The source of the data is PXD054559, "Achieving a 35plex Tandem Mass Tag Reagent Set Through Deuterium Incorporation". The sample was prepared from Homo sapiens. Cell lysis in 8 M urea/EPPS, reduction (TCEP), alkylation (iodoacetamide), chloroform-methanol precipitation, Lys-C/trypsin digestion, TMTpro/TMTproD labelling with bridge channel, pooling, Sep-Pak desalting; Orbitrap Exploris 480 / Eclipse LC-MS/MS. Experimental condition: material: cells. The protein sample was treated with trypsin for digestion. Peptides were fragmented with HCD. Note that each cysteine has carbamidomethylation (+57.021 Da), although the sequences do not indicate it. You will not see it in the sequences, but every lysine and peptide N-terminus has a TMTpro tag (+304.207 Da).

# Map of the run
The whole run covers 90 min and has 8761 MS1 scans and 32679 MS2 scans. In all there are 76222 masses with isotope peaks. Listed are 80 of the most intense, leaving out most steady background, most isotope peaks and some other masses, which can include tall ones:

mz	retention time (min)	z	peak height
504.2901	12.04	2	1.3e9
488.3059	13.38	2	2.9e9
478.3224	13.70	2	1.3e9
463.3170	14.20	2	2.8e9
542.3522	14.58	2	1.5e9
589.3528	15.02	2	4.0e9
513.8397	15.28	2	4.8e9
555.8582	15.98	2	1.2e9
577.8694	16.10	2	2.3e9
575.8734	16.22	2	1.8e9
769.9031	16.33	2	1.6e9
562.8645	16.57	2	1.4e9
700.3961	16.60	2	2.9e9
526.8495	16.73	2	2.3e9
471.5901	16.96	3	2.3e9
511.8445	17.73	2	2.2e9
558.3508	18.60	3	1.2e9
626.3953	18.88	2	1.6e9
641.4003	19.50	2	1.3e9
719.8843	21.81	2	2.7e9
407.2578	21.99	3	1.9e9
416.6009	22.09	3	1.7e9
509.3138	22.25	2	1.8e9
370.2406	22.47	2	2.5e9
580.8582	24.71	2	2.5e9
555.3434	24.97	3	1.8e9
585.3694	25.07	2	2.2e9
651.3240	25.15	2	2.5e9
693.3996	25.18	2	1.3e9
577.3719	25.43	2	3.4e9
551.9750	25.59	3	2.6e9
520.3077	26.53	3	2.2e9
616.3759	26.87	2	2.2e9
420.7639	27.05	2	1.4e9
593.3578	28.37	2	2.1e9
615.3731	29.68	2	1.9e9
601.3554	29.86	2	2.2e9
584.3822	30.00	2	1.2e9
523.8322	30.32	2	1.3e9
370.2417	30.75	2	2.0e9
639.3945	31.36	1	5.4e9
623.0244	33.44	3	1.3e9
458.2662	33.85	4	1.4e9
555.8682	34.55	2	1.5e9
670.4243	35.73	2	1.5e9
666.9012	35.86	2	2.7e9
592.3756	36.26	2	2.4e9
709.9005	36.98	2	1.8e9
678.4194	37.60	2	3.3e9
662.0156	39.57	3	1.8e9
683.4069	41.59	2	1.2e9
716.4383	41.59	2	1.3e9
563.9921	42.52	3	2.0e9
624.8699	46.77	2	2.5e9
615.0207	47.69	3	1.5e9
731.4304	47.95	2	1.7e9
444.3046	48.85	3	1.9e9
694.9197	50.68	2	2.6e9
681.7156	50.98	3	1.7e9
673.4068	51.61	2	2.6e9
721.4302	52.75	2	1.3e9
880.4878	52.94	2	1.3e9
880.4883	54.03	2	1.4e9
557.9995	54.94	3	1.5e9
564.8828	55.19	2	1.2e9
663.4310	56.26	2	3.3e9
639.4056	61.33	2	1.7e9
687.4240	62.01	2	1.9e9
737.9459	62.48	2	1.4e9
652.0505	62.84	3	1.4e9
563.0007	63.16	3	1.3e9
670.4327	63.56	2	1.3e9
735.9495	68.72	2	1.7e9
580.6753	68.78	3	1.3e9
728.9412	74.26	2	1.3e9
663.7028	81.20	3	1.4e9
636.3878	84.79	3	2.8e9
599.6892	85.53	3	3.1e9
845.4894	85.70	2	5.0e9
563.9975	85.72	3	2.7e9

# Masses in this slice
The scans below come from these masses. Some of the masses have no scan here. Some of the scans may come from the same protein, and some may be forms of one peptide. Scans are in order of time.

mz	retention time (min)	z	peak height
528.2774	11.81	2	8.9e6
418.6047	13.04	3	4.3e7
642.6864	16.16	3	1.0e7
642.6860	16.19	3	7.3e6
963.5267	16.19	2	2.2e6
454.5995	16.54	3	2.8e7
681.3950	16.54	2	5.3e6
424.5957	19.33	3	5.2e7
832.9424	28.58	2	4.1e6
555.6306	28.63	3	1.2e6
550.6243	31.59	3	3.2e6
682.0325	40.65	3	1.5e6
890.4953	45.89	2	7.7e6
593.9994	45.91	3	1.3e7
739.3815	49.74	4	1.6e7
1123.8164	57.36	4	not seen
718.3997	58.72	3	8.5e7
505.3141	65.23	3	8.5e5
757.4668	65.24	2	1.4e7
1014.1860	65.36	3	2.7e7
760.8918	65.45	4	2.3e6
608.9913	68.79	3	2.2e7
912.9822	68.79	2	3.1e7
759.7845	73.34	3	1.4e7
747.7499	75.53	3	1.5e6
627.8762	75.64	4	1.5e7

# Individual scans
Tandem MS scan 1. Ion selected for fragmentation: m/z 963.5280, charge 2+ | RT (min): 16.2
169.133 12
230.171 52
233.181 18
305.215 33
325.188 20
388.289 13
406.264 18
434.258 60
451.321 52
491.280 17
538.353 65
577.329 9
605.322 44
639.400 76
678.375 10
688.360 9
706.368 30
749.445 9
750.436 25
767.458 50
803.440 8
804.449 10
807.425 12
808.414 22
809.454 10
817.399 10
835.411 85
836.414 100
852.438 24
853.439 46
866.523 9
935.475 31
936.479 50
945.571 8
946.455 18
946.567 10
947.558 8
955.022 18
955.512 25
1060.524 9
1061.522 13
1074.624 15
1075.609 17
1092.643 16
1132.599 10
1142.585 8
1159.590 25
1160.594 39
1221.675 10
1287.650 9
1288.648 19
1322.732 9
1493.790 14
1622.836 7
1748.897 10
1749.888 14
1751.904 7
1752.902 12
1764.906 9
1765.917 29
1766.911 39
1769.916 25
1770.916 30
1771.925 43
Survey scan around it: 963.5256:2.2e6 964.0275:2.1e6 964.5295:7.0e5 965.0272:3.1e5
Interpreted peaks: 305.22 tag ion | 325.19 internal-QPV | 406.26 a1 | 434.26 b1 | 451.32 y1 | 491.28 b2 | 538.35 y2 | 577.33 a3 | 605.32 b3 | 639.40 y3 | 678.38 a4 | 688.36 b4-H2O | 706.37 b4 | 749.45 y4-H2O | 750.44 y4-NH3 | 767.46 y4 | 817.40 b5-H2O | 835.41 b5 | 866.52 y5 | 945.57 y6-H2O | 1060.52 b7 | 1159.59 b8 | 1287.65 b9
Sequence: EGNTEQPVQTSK
Probability: 99%

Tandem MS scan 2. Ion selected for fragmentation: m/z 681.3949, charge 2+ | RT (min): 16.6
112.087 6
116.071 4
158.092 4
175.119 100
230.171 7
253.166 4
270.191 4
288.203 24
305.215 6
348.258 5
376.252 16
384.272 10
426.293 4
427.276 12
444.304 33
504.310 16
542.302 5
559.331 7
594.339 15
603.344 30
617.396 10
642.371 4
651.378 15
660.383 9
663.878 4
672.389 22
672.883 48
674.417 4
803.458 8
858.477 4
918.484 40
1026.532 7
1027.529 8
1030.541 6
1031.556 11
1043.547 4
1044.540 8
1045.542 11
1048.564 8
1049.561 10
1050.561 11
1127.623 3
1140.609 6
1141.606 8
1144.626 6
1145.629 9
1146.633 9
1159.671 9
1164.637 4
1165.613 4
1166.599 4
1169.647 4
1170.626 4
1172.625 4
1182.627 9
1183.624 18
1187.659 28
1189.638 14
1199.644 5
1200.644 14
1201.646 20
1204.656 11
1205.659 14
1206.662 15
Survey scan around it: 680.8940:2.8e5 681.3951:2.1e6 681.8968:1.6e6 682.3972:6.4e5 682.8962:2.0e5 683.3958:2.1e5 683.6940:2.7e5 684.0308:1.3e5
Interpreted peaks: 112.09 imm(R-NH3) | 158.09 y1-NH3 | 175.12 y1 | 270.19 internal-IR | 305.22 tag ion | 348.26 a1 | 376.25 b1 | 426.29 y3-H2O | 427.28 y3-NH3 | 444.30 y3 | 504.31 b2 | 542.30 y4-NH3 | 559.33 y4 | 594.34 b8^2 | 617.40 b3 | 672.39 precursor-H2O^2 | 672.88 precursor-NH3^2 | 674.42 b4 | 803.46 b5 | 858.48 y7 | 918.48 b6 | 1159.67 a8 | 1187.66 b8
Sequence: AQLGEDIRR
Probability: 99%

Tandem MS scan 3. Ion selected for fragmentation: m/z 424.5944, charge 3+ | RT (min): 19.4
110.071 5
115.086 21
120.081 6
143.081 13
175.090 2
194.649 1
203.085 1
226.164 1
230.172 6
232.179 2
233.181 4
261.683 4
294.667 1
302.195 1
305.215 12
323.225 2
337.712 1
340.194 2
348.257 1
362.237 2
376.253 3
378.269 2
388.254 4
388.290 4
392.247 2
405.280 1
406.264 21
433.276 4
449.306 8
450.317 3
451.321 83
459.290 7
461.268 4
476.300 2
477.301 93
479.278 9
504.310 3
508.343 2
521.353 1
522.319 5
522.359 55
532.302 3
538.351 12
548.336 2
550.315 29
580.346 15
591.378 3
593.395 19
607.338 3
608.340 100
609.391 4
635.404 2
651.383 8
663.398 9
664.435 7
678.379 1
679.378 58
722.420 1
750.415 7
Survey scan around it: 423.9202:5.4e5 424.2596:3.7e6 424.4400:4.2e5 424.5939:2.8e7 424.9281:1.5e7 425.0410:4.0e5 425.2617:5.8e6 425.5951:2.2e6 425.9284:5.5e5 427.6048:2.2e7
Interpreted peaks: 115.09 internal-AA-CO | 143.08 internal-AA | 175.09 internal-AM-CO | 203.09 internal-AM | 226.16 y1^2 | 261.68 y2^2 | 305.22 tag ion | 378.27 a1 | 406.26 b1 | 449.31 a2 | 451.32 y1 | 459.29 b2-H2O | 477.30 b2 | 522.36 y2 | 580.35 a3 | 593.40 y3 | 608.34 b3 | 651.38 a4 | 664.44 y4 | 679.38 b4 | 722.42 a5 | 750.42 b5
Sequence: TAMAAAK
Probability: 99%

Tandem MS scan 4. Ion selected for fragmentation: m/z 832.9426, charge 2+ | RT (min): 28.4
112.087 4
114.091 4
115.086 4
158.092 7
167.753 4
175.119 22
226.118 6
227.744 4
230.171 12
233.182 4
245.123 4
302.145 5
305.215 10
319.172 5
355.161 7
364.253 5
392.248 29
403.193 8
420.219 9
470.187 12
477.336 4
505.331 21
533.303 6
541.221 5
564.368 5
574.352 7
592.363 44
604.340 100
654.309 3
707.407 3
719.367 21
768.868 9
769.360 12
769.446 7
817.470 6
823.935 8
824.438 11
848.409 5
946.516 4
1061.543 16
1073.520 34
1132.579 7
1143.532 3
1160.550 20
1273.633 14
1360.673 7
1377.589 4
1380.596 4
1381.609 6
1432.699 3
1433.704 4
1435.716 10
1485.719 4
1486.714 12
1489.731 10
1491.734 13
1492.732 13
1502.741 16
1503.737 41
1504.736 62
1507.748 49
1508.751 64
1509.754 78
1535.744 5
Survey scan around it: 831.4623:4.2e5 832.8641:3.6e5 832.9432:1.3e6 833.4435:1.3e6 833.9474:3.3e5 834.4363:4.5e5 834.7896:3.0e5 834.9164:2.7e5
Interpreted peaks: 112.09 imm(R-NH3) | 158.09 y1-NH3 | 175.12 y1 | 226.12 internal-PQ | 245.12 y2-NH3 | 302.15 y3-NH3 | 305.22 tag ion | 319.17 y3 | 355.16 internal-PQE | 364.25 a1 | 392.25 b1 | 403.19 y4-NH3 | 420.22 y4 | 470.19 internal-PQED | 477.34 a2 | 505.33 b2 | 533.30 y5 | 541.22 internal-PQEDA | 564.37 a3 | 574.35 b3-H2O | 592.36 b3 | 604.34 y6 | 654.31 internal-PQEDAL | 719.37 y7 | 817.47 b5 | 823.94 precursor-H2O^2 | 824.44 precursor-H2O^2 isotope | 848.41 y8 | 946.52 b6 | 1061.54 b7 | 1073.52 y10 | 1132.58 b8 | 1143.53 y11-NH3 | 1160.55 y11 | 1273.63 y12
Sequence: SLSPQEDALTGSR
Probability: 99%

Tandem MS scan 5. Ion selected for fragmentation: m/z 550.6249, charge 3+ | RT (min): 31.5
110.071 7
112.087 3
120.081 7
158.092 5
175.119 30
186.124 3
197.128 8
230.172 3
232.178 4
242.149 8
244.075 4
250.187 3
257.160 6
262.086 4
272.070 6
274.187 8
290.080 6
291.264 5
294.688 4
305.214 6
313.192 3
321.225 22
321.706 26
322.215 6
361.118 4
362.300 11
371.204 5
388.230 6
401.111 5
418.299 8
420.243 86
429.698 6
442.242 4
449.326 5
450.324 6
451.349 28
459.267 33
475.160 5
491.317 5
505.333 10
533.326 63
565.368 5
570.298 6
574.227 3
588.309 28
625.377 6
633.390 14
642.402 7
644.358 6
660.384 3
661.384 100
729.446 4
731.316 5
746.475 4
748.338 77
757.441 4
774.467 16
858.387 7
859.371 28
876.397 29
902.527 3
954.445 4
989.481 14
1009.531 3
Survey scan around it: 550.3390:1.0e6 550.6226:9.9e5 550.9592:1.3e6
Interpreted peaks: 112.09 imm(R-NH3) | 158.09 y1-NH3 | 175.12 y1 | 242.15 internal-LQ | 257.16 y2-NH3 | 262.09 internal-CE-CO | 272.07 internal-CE-H2O | 274.19 y2 | 290.08 internal-CE | 305.21 tag ion | 361.12 internal-CEA | 371.20 y3-NH3 | 388.23 y3 | 420.24 b1 | 429.70 y7-H2O^2 | 442.24 y4-NH3 | 459.27 y4 | 475.16 internal-CEAN | 505.33 a2 | 533.33 b2 | 570.30 y5-H2O | 588.31 y5 | 633.39 a3 | 644.36 b3-NH3 | 661.38 b3 | 731.32 y6-NH3 | 746.48 a4 | 748.34 y6 | 757.44 b4-NH3 | 774.47 b4 | 858.39 y7-H2O | 859.37 y7-NH3 | 876.40 y7 | 902.53 b5 | 989.48 y8
Sequence: DLQLQCEANVR
Probability: 99%

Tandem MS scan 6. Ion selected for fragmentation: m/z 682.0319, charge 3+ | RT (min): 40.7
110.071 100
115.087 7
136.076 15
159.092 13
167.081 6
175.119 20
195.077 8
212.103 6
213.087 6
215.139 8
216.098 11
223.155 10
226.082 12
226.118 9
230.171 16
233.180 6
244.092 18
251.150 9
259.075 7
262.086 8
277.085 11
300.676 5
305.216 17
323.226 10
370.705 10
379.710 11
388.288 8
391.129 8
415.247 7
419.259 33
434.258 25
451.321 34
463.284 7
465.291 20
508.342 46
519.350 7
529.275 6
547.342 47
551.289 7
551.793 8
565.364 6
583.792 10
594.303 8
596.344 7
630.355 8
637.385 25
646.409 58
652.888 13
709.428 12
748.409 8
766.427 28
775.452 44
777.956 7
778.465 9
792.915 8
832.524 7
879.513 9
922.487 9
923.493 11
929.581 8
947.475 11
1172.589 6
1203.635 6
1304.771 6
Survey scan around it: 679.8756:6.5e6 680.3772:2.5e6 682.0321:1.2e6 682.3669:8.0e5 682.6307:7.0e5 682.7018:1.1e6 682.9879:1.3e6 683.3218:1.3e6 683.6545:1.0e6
Interpreted peaks: 305.22 tag ion | 391.13 internal-EM[Oxidation]N | 434.26 b1 | 451.32 y1 | 508.34 y2 | 519.35 a2 | 547.34 b2 | 637.39 y3 | 646.41 b3 | 766.43 y4 | 775.45 b4 | 879.51 y5 | 922.49 b5
Sequence: EIVEM[Oxidation]NEIEEGK
Probability: 99%

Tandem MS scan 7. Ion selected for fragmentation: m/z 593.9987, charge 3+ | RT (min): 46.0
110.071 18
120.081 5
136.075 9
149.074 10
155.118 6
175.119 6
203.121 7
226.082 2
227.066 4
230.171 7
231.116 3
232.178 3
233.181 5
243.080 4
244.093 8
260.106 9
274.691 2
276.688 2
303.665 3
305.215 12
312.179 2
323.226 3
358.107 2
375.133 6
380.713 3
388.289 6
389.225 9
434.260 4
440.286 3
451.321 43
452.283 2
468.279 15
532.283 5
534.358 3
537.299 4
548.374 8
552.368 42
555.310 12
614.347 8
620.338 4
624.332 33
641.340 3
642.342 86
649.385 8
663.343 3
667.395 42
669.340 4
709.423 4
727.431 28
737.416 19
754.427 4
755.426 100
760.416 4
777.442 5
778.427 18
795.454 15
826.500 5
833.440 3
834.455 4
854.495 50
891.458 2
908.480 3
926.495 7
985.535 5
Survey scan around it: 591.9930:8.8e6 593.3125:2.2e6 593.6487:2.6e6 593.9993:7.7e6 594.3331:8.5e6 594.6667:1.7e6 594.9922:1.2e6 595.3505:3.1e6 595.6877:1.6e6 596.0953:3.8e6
Interpreted peaks: 136.08 imm(Y) | 203.12 internal-VM-CO | 231.12 internal-VM | 244.09 internal-QD | 260.11 internal-MQ | 276.69 y2^2 | 305.22 tag ion | 375.13 internal-MQD | 389.23 y4-H2O^2 | 440.29 a1 | 451.32 y1 | 468.28 b1 | 534.36 y2-H2O | 537.30 b2-H2O | 552.37 y2 | 555.31 b2 | 614.35 a3 | 624.33 b3-H2O | 642.34 b3 | 649.39 y3-H2O | 667.40 y3 | 727.43 a4 | 737.42 b4-H2O | 755.43 b4 | 777.44 y4-H2O | 778.43 y4-NH3 | 795.45 y4 | 826.50 a5 | 854.50 b5 | 908.48 y5-H2O | 926.50 y5 | 985.54 b6
Sequence: YSSIVMQDTK
Probability: 99%

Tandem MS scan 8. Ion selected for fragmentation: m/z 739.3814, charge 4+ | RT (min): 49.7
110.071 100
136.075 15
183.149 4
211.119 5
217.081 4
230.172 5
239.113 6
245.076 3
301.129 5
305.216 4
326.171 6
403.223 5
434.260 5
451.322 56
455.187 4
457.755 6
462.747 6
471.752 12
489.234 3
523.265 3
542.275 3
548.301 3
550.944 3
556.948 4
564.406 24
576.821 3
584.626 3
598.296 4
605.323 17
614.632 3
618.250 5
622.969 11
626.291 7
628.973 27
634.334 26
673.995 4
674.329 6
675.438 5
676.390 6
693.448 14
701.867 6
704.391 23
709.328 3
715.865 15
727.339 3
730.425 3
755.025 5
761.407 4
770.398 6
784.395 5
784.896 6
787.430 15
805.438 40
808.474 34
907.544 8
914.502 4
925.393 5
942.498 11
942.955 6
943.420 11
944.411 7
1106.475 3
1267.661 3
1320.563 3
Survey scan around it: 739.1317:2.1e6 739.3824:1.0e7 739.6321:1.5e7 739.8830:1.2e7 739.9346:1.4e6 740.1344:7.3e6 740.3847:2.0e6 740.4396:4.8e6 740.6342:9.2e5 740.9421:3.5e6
Interpreted peaks: 110.07 imm(H) | 136.08 imm(Y) | 211.12 internal-TH-CO | 217.08 internal-TD | 239.11 internal-TH | 245.08 internal-DE | 301.13 internal-YH | 305.22 tag ion | 326.17 internal-PID | 434.26 b1 | 451.32 y1 | 455.19 internal-HTTD | 462.75 b6-H2O^2 | 471.75 b6^2 | 489.23 internal-PIDY | 523.27 b11^3 | 548.30 b2 | 556.95 b12^3 | 564.41 y2 | 576.82 b8^2 | 605.32 b3 | 626.29 internal-PIDYH | 628.97 b14^3 | 634.33 b9^2 | 675.44 y3-H2O | 693.45 y3 | 704.39 b4 | 715.87 b10^2 | 727.34 internal-PIDYHT | 784.40 b11^2 | 784.90 b11^2 isotope | 787.43 b5-H2O | 805.44 b5 | 808.47 y4 | 907.54 y5 | 914.50 a6 | 942.50 b6 | 942.96 b14^2 | 1267.66 b9
Sequence: ENGVTHPIDYHTTDYVDEIK
Probability: 99%

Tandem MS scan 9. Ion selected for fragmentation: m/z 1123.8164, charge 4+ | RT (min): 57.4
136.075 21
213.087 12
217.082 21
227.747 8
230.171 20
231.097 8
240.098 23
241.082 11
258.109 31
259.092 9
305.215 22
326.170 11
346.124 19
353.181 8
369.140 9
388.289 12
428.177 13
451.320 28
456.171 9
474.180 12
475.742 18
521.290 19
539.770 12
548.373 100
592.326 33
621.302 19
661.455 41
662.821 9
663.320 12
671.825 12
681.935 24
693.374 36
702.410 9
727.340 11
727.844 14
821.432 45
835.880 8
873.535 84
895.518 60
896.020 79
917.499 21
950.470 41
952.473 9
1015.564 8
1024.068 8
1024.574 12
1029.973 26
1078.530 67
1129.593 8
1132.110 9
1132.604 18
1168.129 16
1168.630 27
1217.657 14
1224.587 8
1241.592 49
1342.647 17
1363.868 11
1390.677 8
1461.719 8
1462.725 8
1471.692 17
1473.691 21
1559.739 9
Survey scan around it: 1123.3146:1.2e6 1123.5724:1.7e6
Interpreted peaks: 136.08 imm(Y) | 213.09 internal-PD | 217.08 internal-ES | 231.10 internal-TE | 240.10 internal-QE-H2O | 241.08 internal-EE-H2O | 258.11 internal-QE | 259.09 internal-EE | 305.22 tag ion | 326.17 internal-PDL | 346.12 internal-ESE | 428.18 internal-PSQD | 451.32 y1 | 474.18 internal-SEEQ | 521.29 b2 | 548.37 y2 | 592.33 b3 | 661.46 y3 | 681.94 y7^2 | 693.37 b4 | 702.41 internal-DGKP | 821.43 b5 | 873.54 y5 | 895.52 y11^2 | 896.02 y11^2 isotope | 917.50 internal-PSQDGK | 950.47 b6 | 1015.56 y13-NH3^2 | 1024.07 y13^2 | 1024.57 y13^2 isotope | 1078.53 b7 | 1132.11 y15^2 | 1132.60 y15^2 isotope | 1224.59 b8-NH3 | 1241.59 b8 | 1342.65 b9 | 1471.69 b10
Sequence: SEATQEQYTESEEQ[Deamidated]LVASEEQPSQDGKPDLPK as its M+1 isotope
Probability: 35%
Lower-ranked matches: SEATQEQYTESEEQLVASEEQ[Deamidated]PSQDGKPDLPK as its M+1 isotope [25%]; SEATQEQYTESEEQLVASEEQPSQDGKPDLPK as its M+2 isotope [20%]; SEATQEQYTESEEQLVASEEQPSQ[Deamidated]DGKPDLPK as its M+1 isotope [5%]

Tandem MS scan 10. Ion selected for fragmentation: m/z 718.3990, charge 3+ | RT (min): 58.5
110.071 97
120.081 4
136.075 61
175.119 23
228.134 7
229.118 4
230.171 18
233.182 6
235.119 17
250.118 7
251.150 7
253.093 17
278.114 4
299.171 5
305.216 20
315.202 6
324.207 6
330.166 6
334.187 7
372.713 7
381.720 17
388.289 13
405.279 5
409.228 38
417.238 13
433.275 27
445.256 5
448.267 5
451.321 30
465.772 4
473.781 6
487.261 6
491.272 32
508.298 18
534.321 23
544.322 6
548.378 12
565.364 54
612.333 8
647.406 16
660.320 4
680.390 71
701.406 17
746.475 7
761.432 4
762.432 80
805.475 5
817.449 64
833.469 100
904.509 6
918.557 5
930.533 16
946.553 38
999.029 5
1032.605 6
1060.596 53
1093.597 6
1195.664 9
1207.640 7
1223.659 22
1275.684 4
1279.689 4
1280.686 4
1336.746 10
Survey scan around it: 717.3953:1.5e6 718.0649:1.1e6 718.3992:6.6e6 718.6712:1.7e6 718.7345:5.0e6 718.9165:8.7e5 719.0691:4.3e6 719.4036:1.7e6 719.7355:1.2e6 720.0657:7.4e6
Interpreted peaks: 110.07 imm(H) | 136.08 imm(Y) | 228.13 internal-LN | 229.12 internal-LD | 250.12 internal-NY-CO | 251.15 internal-LH | 253.09 internal-HD | 278.11 internal-NY | 299.17 internal-ALN | 305.22 tag ion | 330.17 internal-TLD | 405.28 a1 | 409.23 y4^2 | 433.28 b1 | 451.32 y1 | 465.77 y5^2 | 534.32 b2 | 565.36 y2 | 647.41 b3 | 680.39 y3 | 762.43 b4 | 805.48 a5 | 817.45 y4 | 833.47 b5 | 918.56 a6 | 930.53 y5 | 946.55 b6 | 1032.61 a7 | 1060.60 b7 | 1093.60 y6 | 1195.66 a8 | 1207.64 y7 | 1223.66 b8 | 1336.75 b9
Sequence: QTLDALNYLHDNK
Probability: 99%

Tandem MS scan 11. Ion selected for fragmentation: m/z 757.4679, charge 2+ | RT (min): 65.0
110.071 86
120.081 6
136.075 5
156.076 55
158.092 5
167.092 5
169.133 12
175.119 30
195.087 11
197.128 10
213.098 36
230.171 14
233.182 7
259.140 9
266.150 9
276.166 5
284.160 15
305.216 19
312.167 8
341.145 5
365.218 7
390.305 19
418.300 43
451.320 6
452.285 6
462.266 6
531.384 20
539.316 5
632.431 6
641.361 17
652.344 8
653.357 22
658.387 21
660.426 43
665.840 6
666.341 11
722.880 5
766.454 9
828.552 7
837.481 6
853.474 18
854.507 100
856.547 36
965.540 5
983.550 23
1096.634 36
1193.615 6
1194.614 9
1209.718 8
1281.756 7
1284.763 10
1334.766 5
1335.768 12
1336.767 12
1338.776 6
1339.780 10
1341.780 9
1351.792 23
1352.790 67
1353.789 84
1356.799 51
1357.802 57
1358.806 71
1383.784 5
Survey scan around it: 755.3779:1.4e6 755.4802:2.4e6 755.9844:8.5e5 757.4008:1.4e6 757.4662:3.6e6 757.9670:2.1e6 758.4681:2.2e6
Interpreted peaks: 158.09 y1-NH3 | 175.12 y1 | 259.14 y2-NH3 | 266.15 internal-PVS-H2O | 276.17 y2 | 284.16 internal-PVS | 305.22 tag ion | 390.31 a1 | 418.30 b1 | 462.27 y4 | 531.38 b2 | 632.43 a3 | 641.36 y6-NH3 | 658.39 y6 | 660.43 b3 | 828.55 a5 | 837.48 y8-NH3 | 854.51 y8 | 856.55 b5 | 965.54 y9-H2O | 983.55 y9 | 1096.63 y10
Sequence: LLEPVPVSVTR
Probability: 99%

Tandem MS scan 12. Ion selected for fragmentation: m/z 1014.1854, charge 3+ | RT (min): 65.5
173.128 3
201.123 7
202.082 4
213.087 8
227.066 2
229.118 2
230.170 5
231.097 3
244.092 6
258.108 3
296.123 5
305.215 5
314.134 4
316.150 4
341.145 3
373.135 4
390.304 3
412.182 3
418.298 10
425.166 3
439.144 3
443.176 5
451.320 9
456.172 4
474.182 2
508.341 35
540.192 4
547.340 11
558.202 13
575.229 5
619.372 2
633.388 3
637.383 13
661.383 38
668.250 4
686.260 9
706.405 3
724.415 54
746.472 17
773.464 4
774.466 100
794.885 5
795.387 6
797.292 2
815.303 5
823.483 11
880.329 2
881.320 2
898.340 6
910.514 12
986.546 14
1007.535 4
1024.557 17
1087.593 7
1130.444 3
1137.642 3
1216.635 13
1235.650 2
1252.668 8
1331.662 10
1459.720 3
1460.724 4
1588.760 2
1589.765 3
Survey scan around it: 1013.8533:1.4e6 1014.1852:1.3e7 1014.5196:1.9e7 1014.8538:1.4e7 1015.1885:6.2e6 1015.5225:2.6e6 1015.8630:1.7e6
Interpreted peaks: 173.13 internal-TV-CO | 201.12 internal-TV | 202.08 internal-NS | 213.09 internal-PD | 229.12 internal-DI | 231.10 internal-TE | 244.09 internal-EN | 258.11 internal-QE | 296.12 internal-PDT-H2O | 305.22 tag ion | 314.13 internal-PDT | 316.15 internal-TVD | 373.14 internal-EDQ | 390.30 a1 | 418.30 b1 | 443.18 internal-PDTE | 451.32 y1 | 474.18 internal-TEDQ | 508.34 y2 | 547.34 b2 | 558.20 internal-PDTED | 619.37 y3-H2O | 633.39 a3 | 637.38 y3 | 661.38 b3 | 686.26 internal-PDTEDQ | 706.41 y4-H2O | 724.42 y4 | 746.47 a4 | 774.47 b4 | 823.48 y5 | 910.51 y6 | 986.55 b6 | 1007.54 y7-NH3 | 1024.56 y7 | 1087.59 b7 | 1137.64 y8 | 1216.64 b8 | 1235.65 y9-NH3 | 1252.67 y9 | 1331.66 b9 | 1459.72 b10 | 1460.72 b10 isotope | 1588.76 b11 | 1589.77 b11 isotope
Sequence: LENLPDTEDQETVDINSVSEGK
Probability: 99%

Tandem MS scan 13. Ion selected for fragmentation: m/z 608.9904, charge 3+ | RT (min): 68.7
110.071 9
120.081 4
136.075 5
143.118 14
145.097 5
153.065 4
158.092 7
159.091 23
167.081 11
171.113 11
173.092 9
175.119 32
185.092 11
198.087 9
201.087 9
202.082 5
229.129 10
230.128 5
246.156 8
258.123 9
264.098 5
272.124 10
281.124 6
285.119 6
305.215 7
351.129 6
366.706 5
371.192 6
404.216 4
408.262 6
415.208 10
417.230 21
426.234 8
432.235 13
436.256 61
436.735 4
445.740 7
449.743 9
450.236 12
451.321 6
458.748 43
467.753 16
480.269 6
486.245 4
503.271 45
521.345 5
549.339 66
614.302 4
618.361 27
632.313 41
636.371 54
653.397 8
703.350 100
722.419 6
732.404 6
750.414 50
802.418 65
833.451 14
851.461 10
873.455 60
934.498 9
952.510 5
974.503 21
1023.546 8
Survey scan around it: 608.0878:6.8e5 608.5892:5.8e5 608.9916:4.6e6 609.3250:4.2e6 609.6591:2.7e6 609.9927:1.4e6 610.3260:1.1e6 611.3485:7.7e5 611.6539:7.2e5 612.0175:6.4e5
Interpreted peaks: 143.12 internal-AV-CO | 145.10 internal-TA-CO | 158.09 y1-NH3 | 159.09 imm(W) | 171.11 internal-AV | 173.09 internal-TA | 175.12 y1 | 201.09 internal-AE | 202.08 internal-SN | 229.13 y2-NH3 | 230.13 internal-AW-CO | 246.16 y2 | 258.12 internal-AW | 272.12 internal-AEA | 305.22 tag ion | 371.19 internal-AVAE | 408.26 a1 | 415.21 y3-NH3 | 432.24 y3 | 436.26 b1 | 486.25 y4-NH3 | 503.27 y4 | 521.35 a2 | 549.34 b2 | 614.30 y5-H2O | 618.36 b3-H2O | 632.31 y5 | 636.37 b3 | 703.35 y6 | 722.42 a4 | 732.40 b4-H2O | 750.41 b4 | 802.42 y7 | 833.45 b5-H2O | 851.46 b5 | 873.46 y8 | 934.50 b6-H2O | 952.51 b6 | 974.50 y9 | 1023.55 b7
Sequence: MLSNTTAVAEAWAR
Probability: 99%

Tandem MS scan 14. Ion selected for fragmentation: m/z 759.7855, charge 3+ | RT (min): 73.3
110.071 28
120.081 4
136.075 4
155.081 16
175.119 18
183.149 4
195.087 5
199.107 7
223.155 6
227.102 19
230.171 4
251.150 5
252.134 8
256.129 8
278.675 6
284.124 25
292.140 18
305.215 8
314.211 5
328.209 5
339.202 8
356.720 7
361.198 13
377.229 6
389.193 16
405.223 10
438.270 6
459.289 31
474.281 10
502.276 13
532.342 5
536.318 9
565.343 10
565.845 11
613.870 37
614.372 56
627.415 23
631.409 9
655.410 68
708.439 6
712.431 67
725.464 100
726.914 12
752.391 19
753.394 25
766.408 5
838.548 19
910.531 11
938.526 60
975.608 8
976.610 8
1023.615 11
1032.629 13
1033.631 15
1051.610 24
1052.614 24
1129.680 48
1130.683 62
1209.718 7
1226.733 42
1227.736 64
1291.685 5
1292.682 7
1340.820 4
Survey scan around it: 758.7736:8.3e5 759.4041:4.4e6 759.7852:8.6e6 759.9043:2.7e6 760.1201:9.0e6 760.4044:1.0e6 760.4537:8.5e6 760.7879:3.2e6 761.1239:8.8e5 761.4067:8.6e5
Interpreted peaks: 110.07 imm(H) | 155.08 internal-GP | 175.12 y1 | 195.09 internal-GH | 199.11 internal-PE-CO | 223.16 internal-HI-CO | 227.10 internal-PE | 251.15 internal-HI | 252.13 internal-PPG | 284.12 internal-GPE | 292.14 internal-PGH | 305.22 tag ion | 339.20 internal-PIQ | 389.19 internal-PPGH | 405.22 internal-PGHI | 438.27 internal-PIQV | 459.29 b2 | 502.28 internal-PPGHI | 565.34 y10^2 | 565.85 y10^2 isotope | 613.87 y11^2 | 627.42 a4 | 655.41 b4 | 708.44 y6-NH3 | 712.43 b5 | 725.46 y6 | 838.55 y7 | 910.53 a7 | 938.53 b7 | 975.61 y8 | 976.61 y8 isotope | 1023.62 a8 | 1032.63 y9 | 1033.63 y9 isotope | 1051.61 b8 | 1052.61 b8 isotope | 1129.68 y10 | 1130.68 y10 isotope | 1209.72 y11-NH3 | 1226.73 y11
Sequence: PGPVGPELPPGHIPIQVIR
Probability: 99%

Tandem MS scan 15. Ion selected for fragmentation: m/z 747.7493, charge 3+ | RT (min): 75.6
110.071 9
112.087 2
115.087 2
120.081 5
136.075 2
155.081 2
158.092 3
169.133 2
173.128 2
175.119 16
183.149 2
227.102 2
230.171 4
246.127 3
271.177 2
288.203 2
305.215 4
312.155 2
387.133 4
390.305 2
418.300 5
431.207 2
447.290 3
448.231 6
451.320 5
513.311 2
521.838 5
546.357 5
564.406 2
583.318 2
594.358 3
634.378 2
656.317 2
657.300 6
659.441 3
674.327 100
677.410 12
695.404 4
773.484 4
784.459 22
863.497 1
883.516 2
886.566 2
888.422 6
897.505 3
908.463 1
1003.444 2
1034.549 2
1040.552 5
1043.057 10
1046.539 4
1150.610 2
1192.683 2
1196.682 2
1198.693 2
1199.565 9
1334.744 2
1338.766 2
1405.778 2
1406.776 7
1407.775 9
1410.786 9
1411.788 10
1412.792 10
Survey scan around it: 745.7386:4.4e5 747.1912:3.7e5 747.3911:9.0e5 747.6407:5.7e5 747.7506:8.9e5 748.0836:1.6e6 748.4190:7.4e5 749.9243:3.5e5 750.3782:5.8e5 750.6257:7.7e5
Interpreted peaks: 112.09 imm(R-NH3) | 158.09 y1-NH3 | 175.12 y1 | 227.10 internal-PE | 271.18 y2-NH3 | 288.20 y2 | 305.22 tag ion | 312.16 internal-PVD | 387.13 internal-PEC | 390.31 a1 | 418.30 b1 | 431.21 y3-NH3 | 448.23 y3 | 521.84 b6^2 | 546.36 b2 | 656.32 y5-H2O | 657.30 y5-NH3 | 659.44 b3 | 674.33 y5 | 677.41 b9^2 | 773.48 b4 | 784.46 b11^2 | 886.57 b5 | 888.42 y7 | 897.51 b13^2 | 1003.44 y8 | 1199.57 y10
Sequence: LQLNLRPVDVDPECLR
Probability: 99%

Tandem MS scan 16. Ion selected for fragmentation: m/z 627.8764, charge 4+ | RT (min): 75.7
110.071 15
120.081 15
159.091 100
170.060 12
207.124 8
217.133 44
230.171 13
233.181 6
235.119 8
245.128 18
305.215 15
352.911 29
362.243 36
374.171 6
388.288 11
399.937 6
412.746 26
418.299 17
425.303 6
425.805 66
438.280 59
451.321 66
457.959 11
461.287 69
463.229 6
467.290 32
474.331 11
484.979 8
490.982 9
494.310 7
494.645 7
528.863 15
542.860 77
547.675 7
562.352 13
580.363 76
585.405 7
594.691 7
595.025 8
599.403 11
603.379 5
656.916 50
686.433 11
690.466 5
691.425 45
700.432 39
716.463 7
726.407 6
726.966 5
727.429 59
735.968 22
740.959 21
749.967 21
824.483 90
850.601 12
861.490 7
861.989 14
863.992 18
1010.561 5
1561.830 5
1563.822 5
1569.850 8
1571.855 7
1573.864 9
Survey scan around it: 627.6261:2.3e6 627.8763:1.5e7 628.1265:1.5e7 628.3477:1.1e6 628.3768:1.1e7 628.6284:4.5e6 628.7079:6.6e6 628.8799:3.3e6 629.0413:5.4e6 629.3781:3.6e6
Interpreted peaks: 110.07 imm(H) | 120.08 imm(F) | 159.09 imm(W) | 207.12 internal-PH-CO | 217.13 internal-PF-CO | 235.12 internal-PH | 245.13 internal-PF | 305.22 tag ion | 362.24 b4^3 | 374.17 internal-PFE | 399.94 b5^3 | 412.75 y4^2 | 418.30 b1 | 425.81 b2^2 | 438.28 b6^3 | 451.32 y1 | 463.23 internal-PHID | 467.29 b7^3 | 474.33 b3^2 | 542.86 b4^2 | 562.35 y2-H2O | 580.36 y2 | 594.69 b10^3 | 595.03 b10^3 isotope | 599.40 b5^2 | 656.92 b6^2 | 691.43 b7-H2O^2 | 700.43 b7^2 | 727.43 y3 | 740.96 b8-H2O^2 | 749.97 b8^2 | 824.48 y4 | 850.60 b2 | 1010.56 y5 | 1561.83 y10
Sequence: IKPHIDSVWPFEK
Probability: 99%

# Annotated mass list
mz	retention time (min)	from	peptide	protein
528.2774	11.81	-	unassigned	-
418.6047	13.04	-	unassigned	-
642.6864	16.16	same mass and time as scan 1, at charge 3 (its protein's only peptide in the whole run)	EGNTEQPVQTSK	RCOR3 (rests on one peptide)
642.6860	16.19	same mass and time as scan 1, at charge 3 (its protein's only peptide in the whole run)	EGNTEQPVQTSK	RCOR3 (rests on one peptide)
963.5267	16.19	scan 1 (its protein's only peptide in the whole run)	EGNTEQPVQTSK	RCOR3 (rests on one peptide)
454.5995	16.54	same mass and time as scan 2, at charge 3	AQLGEDIRR	TFG
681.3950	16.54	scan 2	AQLGEDIRR	TFG
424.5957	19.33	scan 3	TAMAAAK	RPL24
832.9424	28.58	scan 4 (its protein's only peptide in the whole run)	SLSPQEDALTGSR	MOCOS (rests on one peptide)
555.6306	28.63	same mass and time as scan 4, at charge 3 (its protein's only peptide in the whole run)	SLSPQEDALTGSR	MOCOS (rests on one peptide)
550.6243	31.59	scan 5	DLQLQCEANVR	SLK
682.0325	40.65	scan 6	EIVEM[Oxidation]NEIEEGK	SLK
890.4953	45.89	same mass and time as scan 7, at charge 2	YSSIVMQDTK	ARMH3
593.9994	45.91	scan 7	YSSIVMQDTK	ARMH3
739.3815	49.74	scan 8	ENGVTHPIDYHTTDYVDEIK	VAT1
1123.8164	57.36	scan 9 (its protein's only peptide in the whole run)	SEATQEQYTESEEQ[Deamidated]LVASEEQPSQDGKPDLPK as its M+1 isotope (uncertain)	KAT6A (rests on one peptide)
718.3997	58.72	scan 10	QTLDALNYLHDNK	SLK
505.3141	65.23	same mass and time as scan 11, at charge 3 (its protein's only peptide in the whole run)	LLEPVPVSVTR	AMZ2 (rests on one peptide)
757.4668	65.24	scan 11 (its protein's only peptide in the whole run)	LLEPVPVSVTR	AMZ2 (rests on one peptide)
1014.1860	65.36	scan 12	LENLPDTEDQETVDINSVSEGK	SLK
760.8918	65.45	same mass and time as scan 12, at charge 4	LENLPDTEDQETVDINSVSEGK	SLK
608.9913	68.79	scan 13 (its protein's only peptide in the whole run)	MLSNTTAVAEAWAR	TUBA1C (rests on one peptide)
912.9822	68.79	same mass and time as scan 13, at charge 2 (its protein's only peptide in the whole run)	MLSNTTAVAEAWAR	TUBA1C (rests on one peptide)
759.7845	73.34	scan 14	PGPVGPELPPGHIPIQVIR	BAG3
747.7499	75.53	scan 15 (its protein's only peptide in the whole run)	LQLNLRPVDVDPECLR	KAT6A (rests on one peptide)
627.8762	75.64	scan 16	IKPHIDSVWPFEK	VAT1

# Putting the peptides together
- Scans 5, 6, 10 and 12: 4 peptides of STE20-like serine/threonine-protein kinase (SLK, Q9H2G2). These scans cover residues 138-150, 430-451, 604-615 and 1133-1143 of its 1235 residues.
- Scans 8 and 16: 2 peptides of Synaptic vesicle membrane protein VAT-1 homolog (VAT1, Q99536). These scans cover residues 231-250 and 354-366 of its 393 residues.
- Scans 9 and 15: 2 peptides of Histone acetyltransferase KAT6A (KAT6A, Q92794). These scans cover residues 760-775 and 906-937 of its 2004 residues.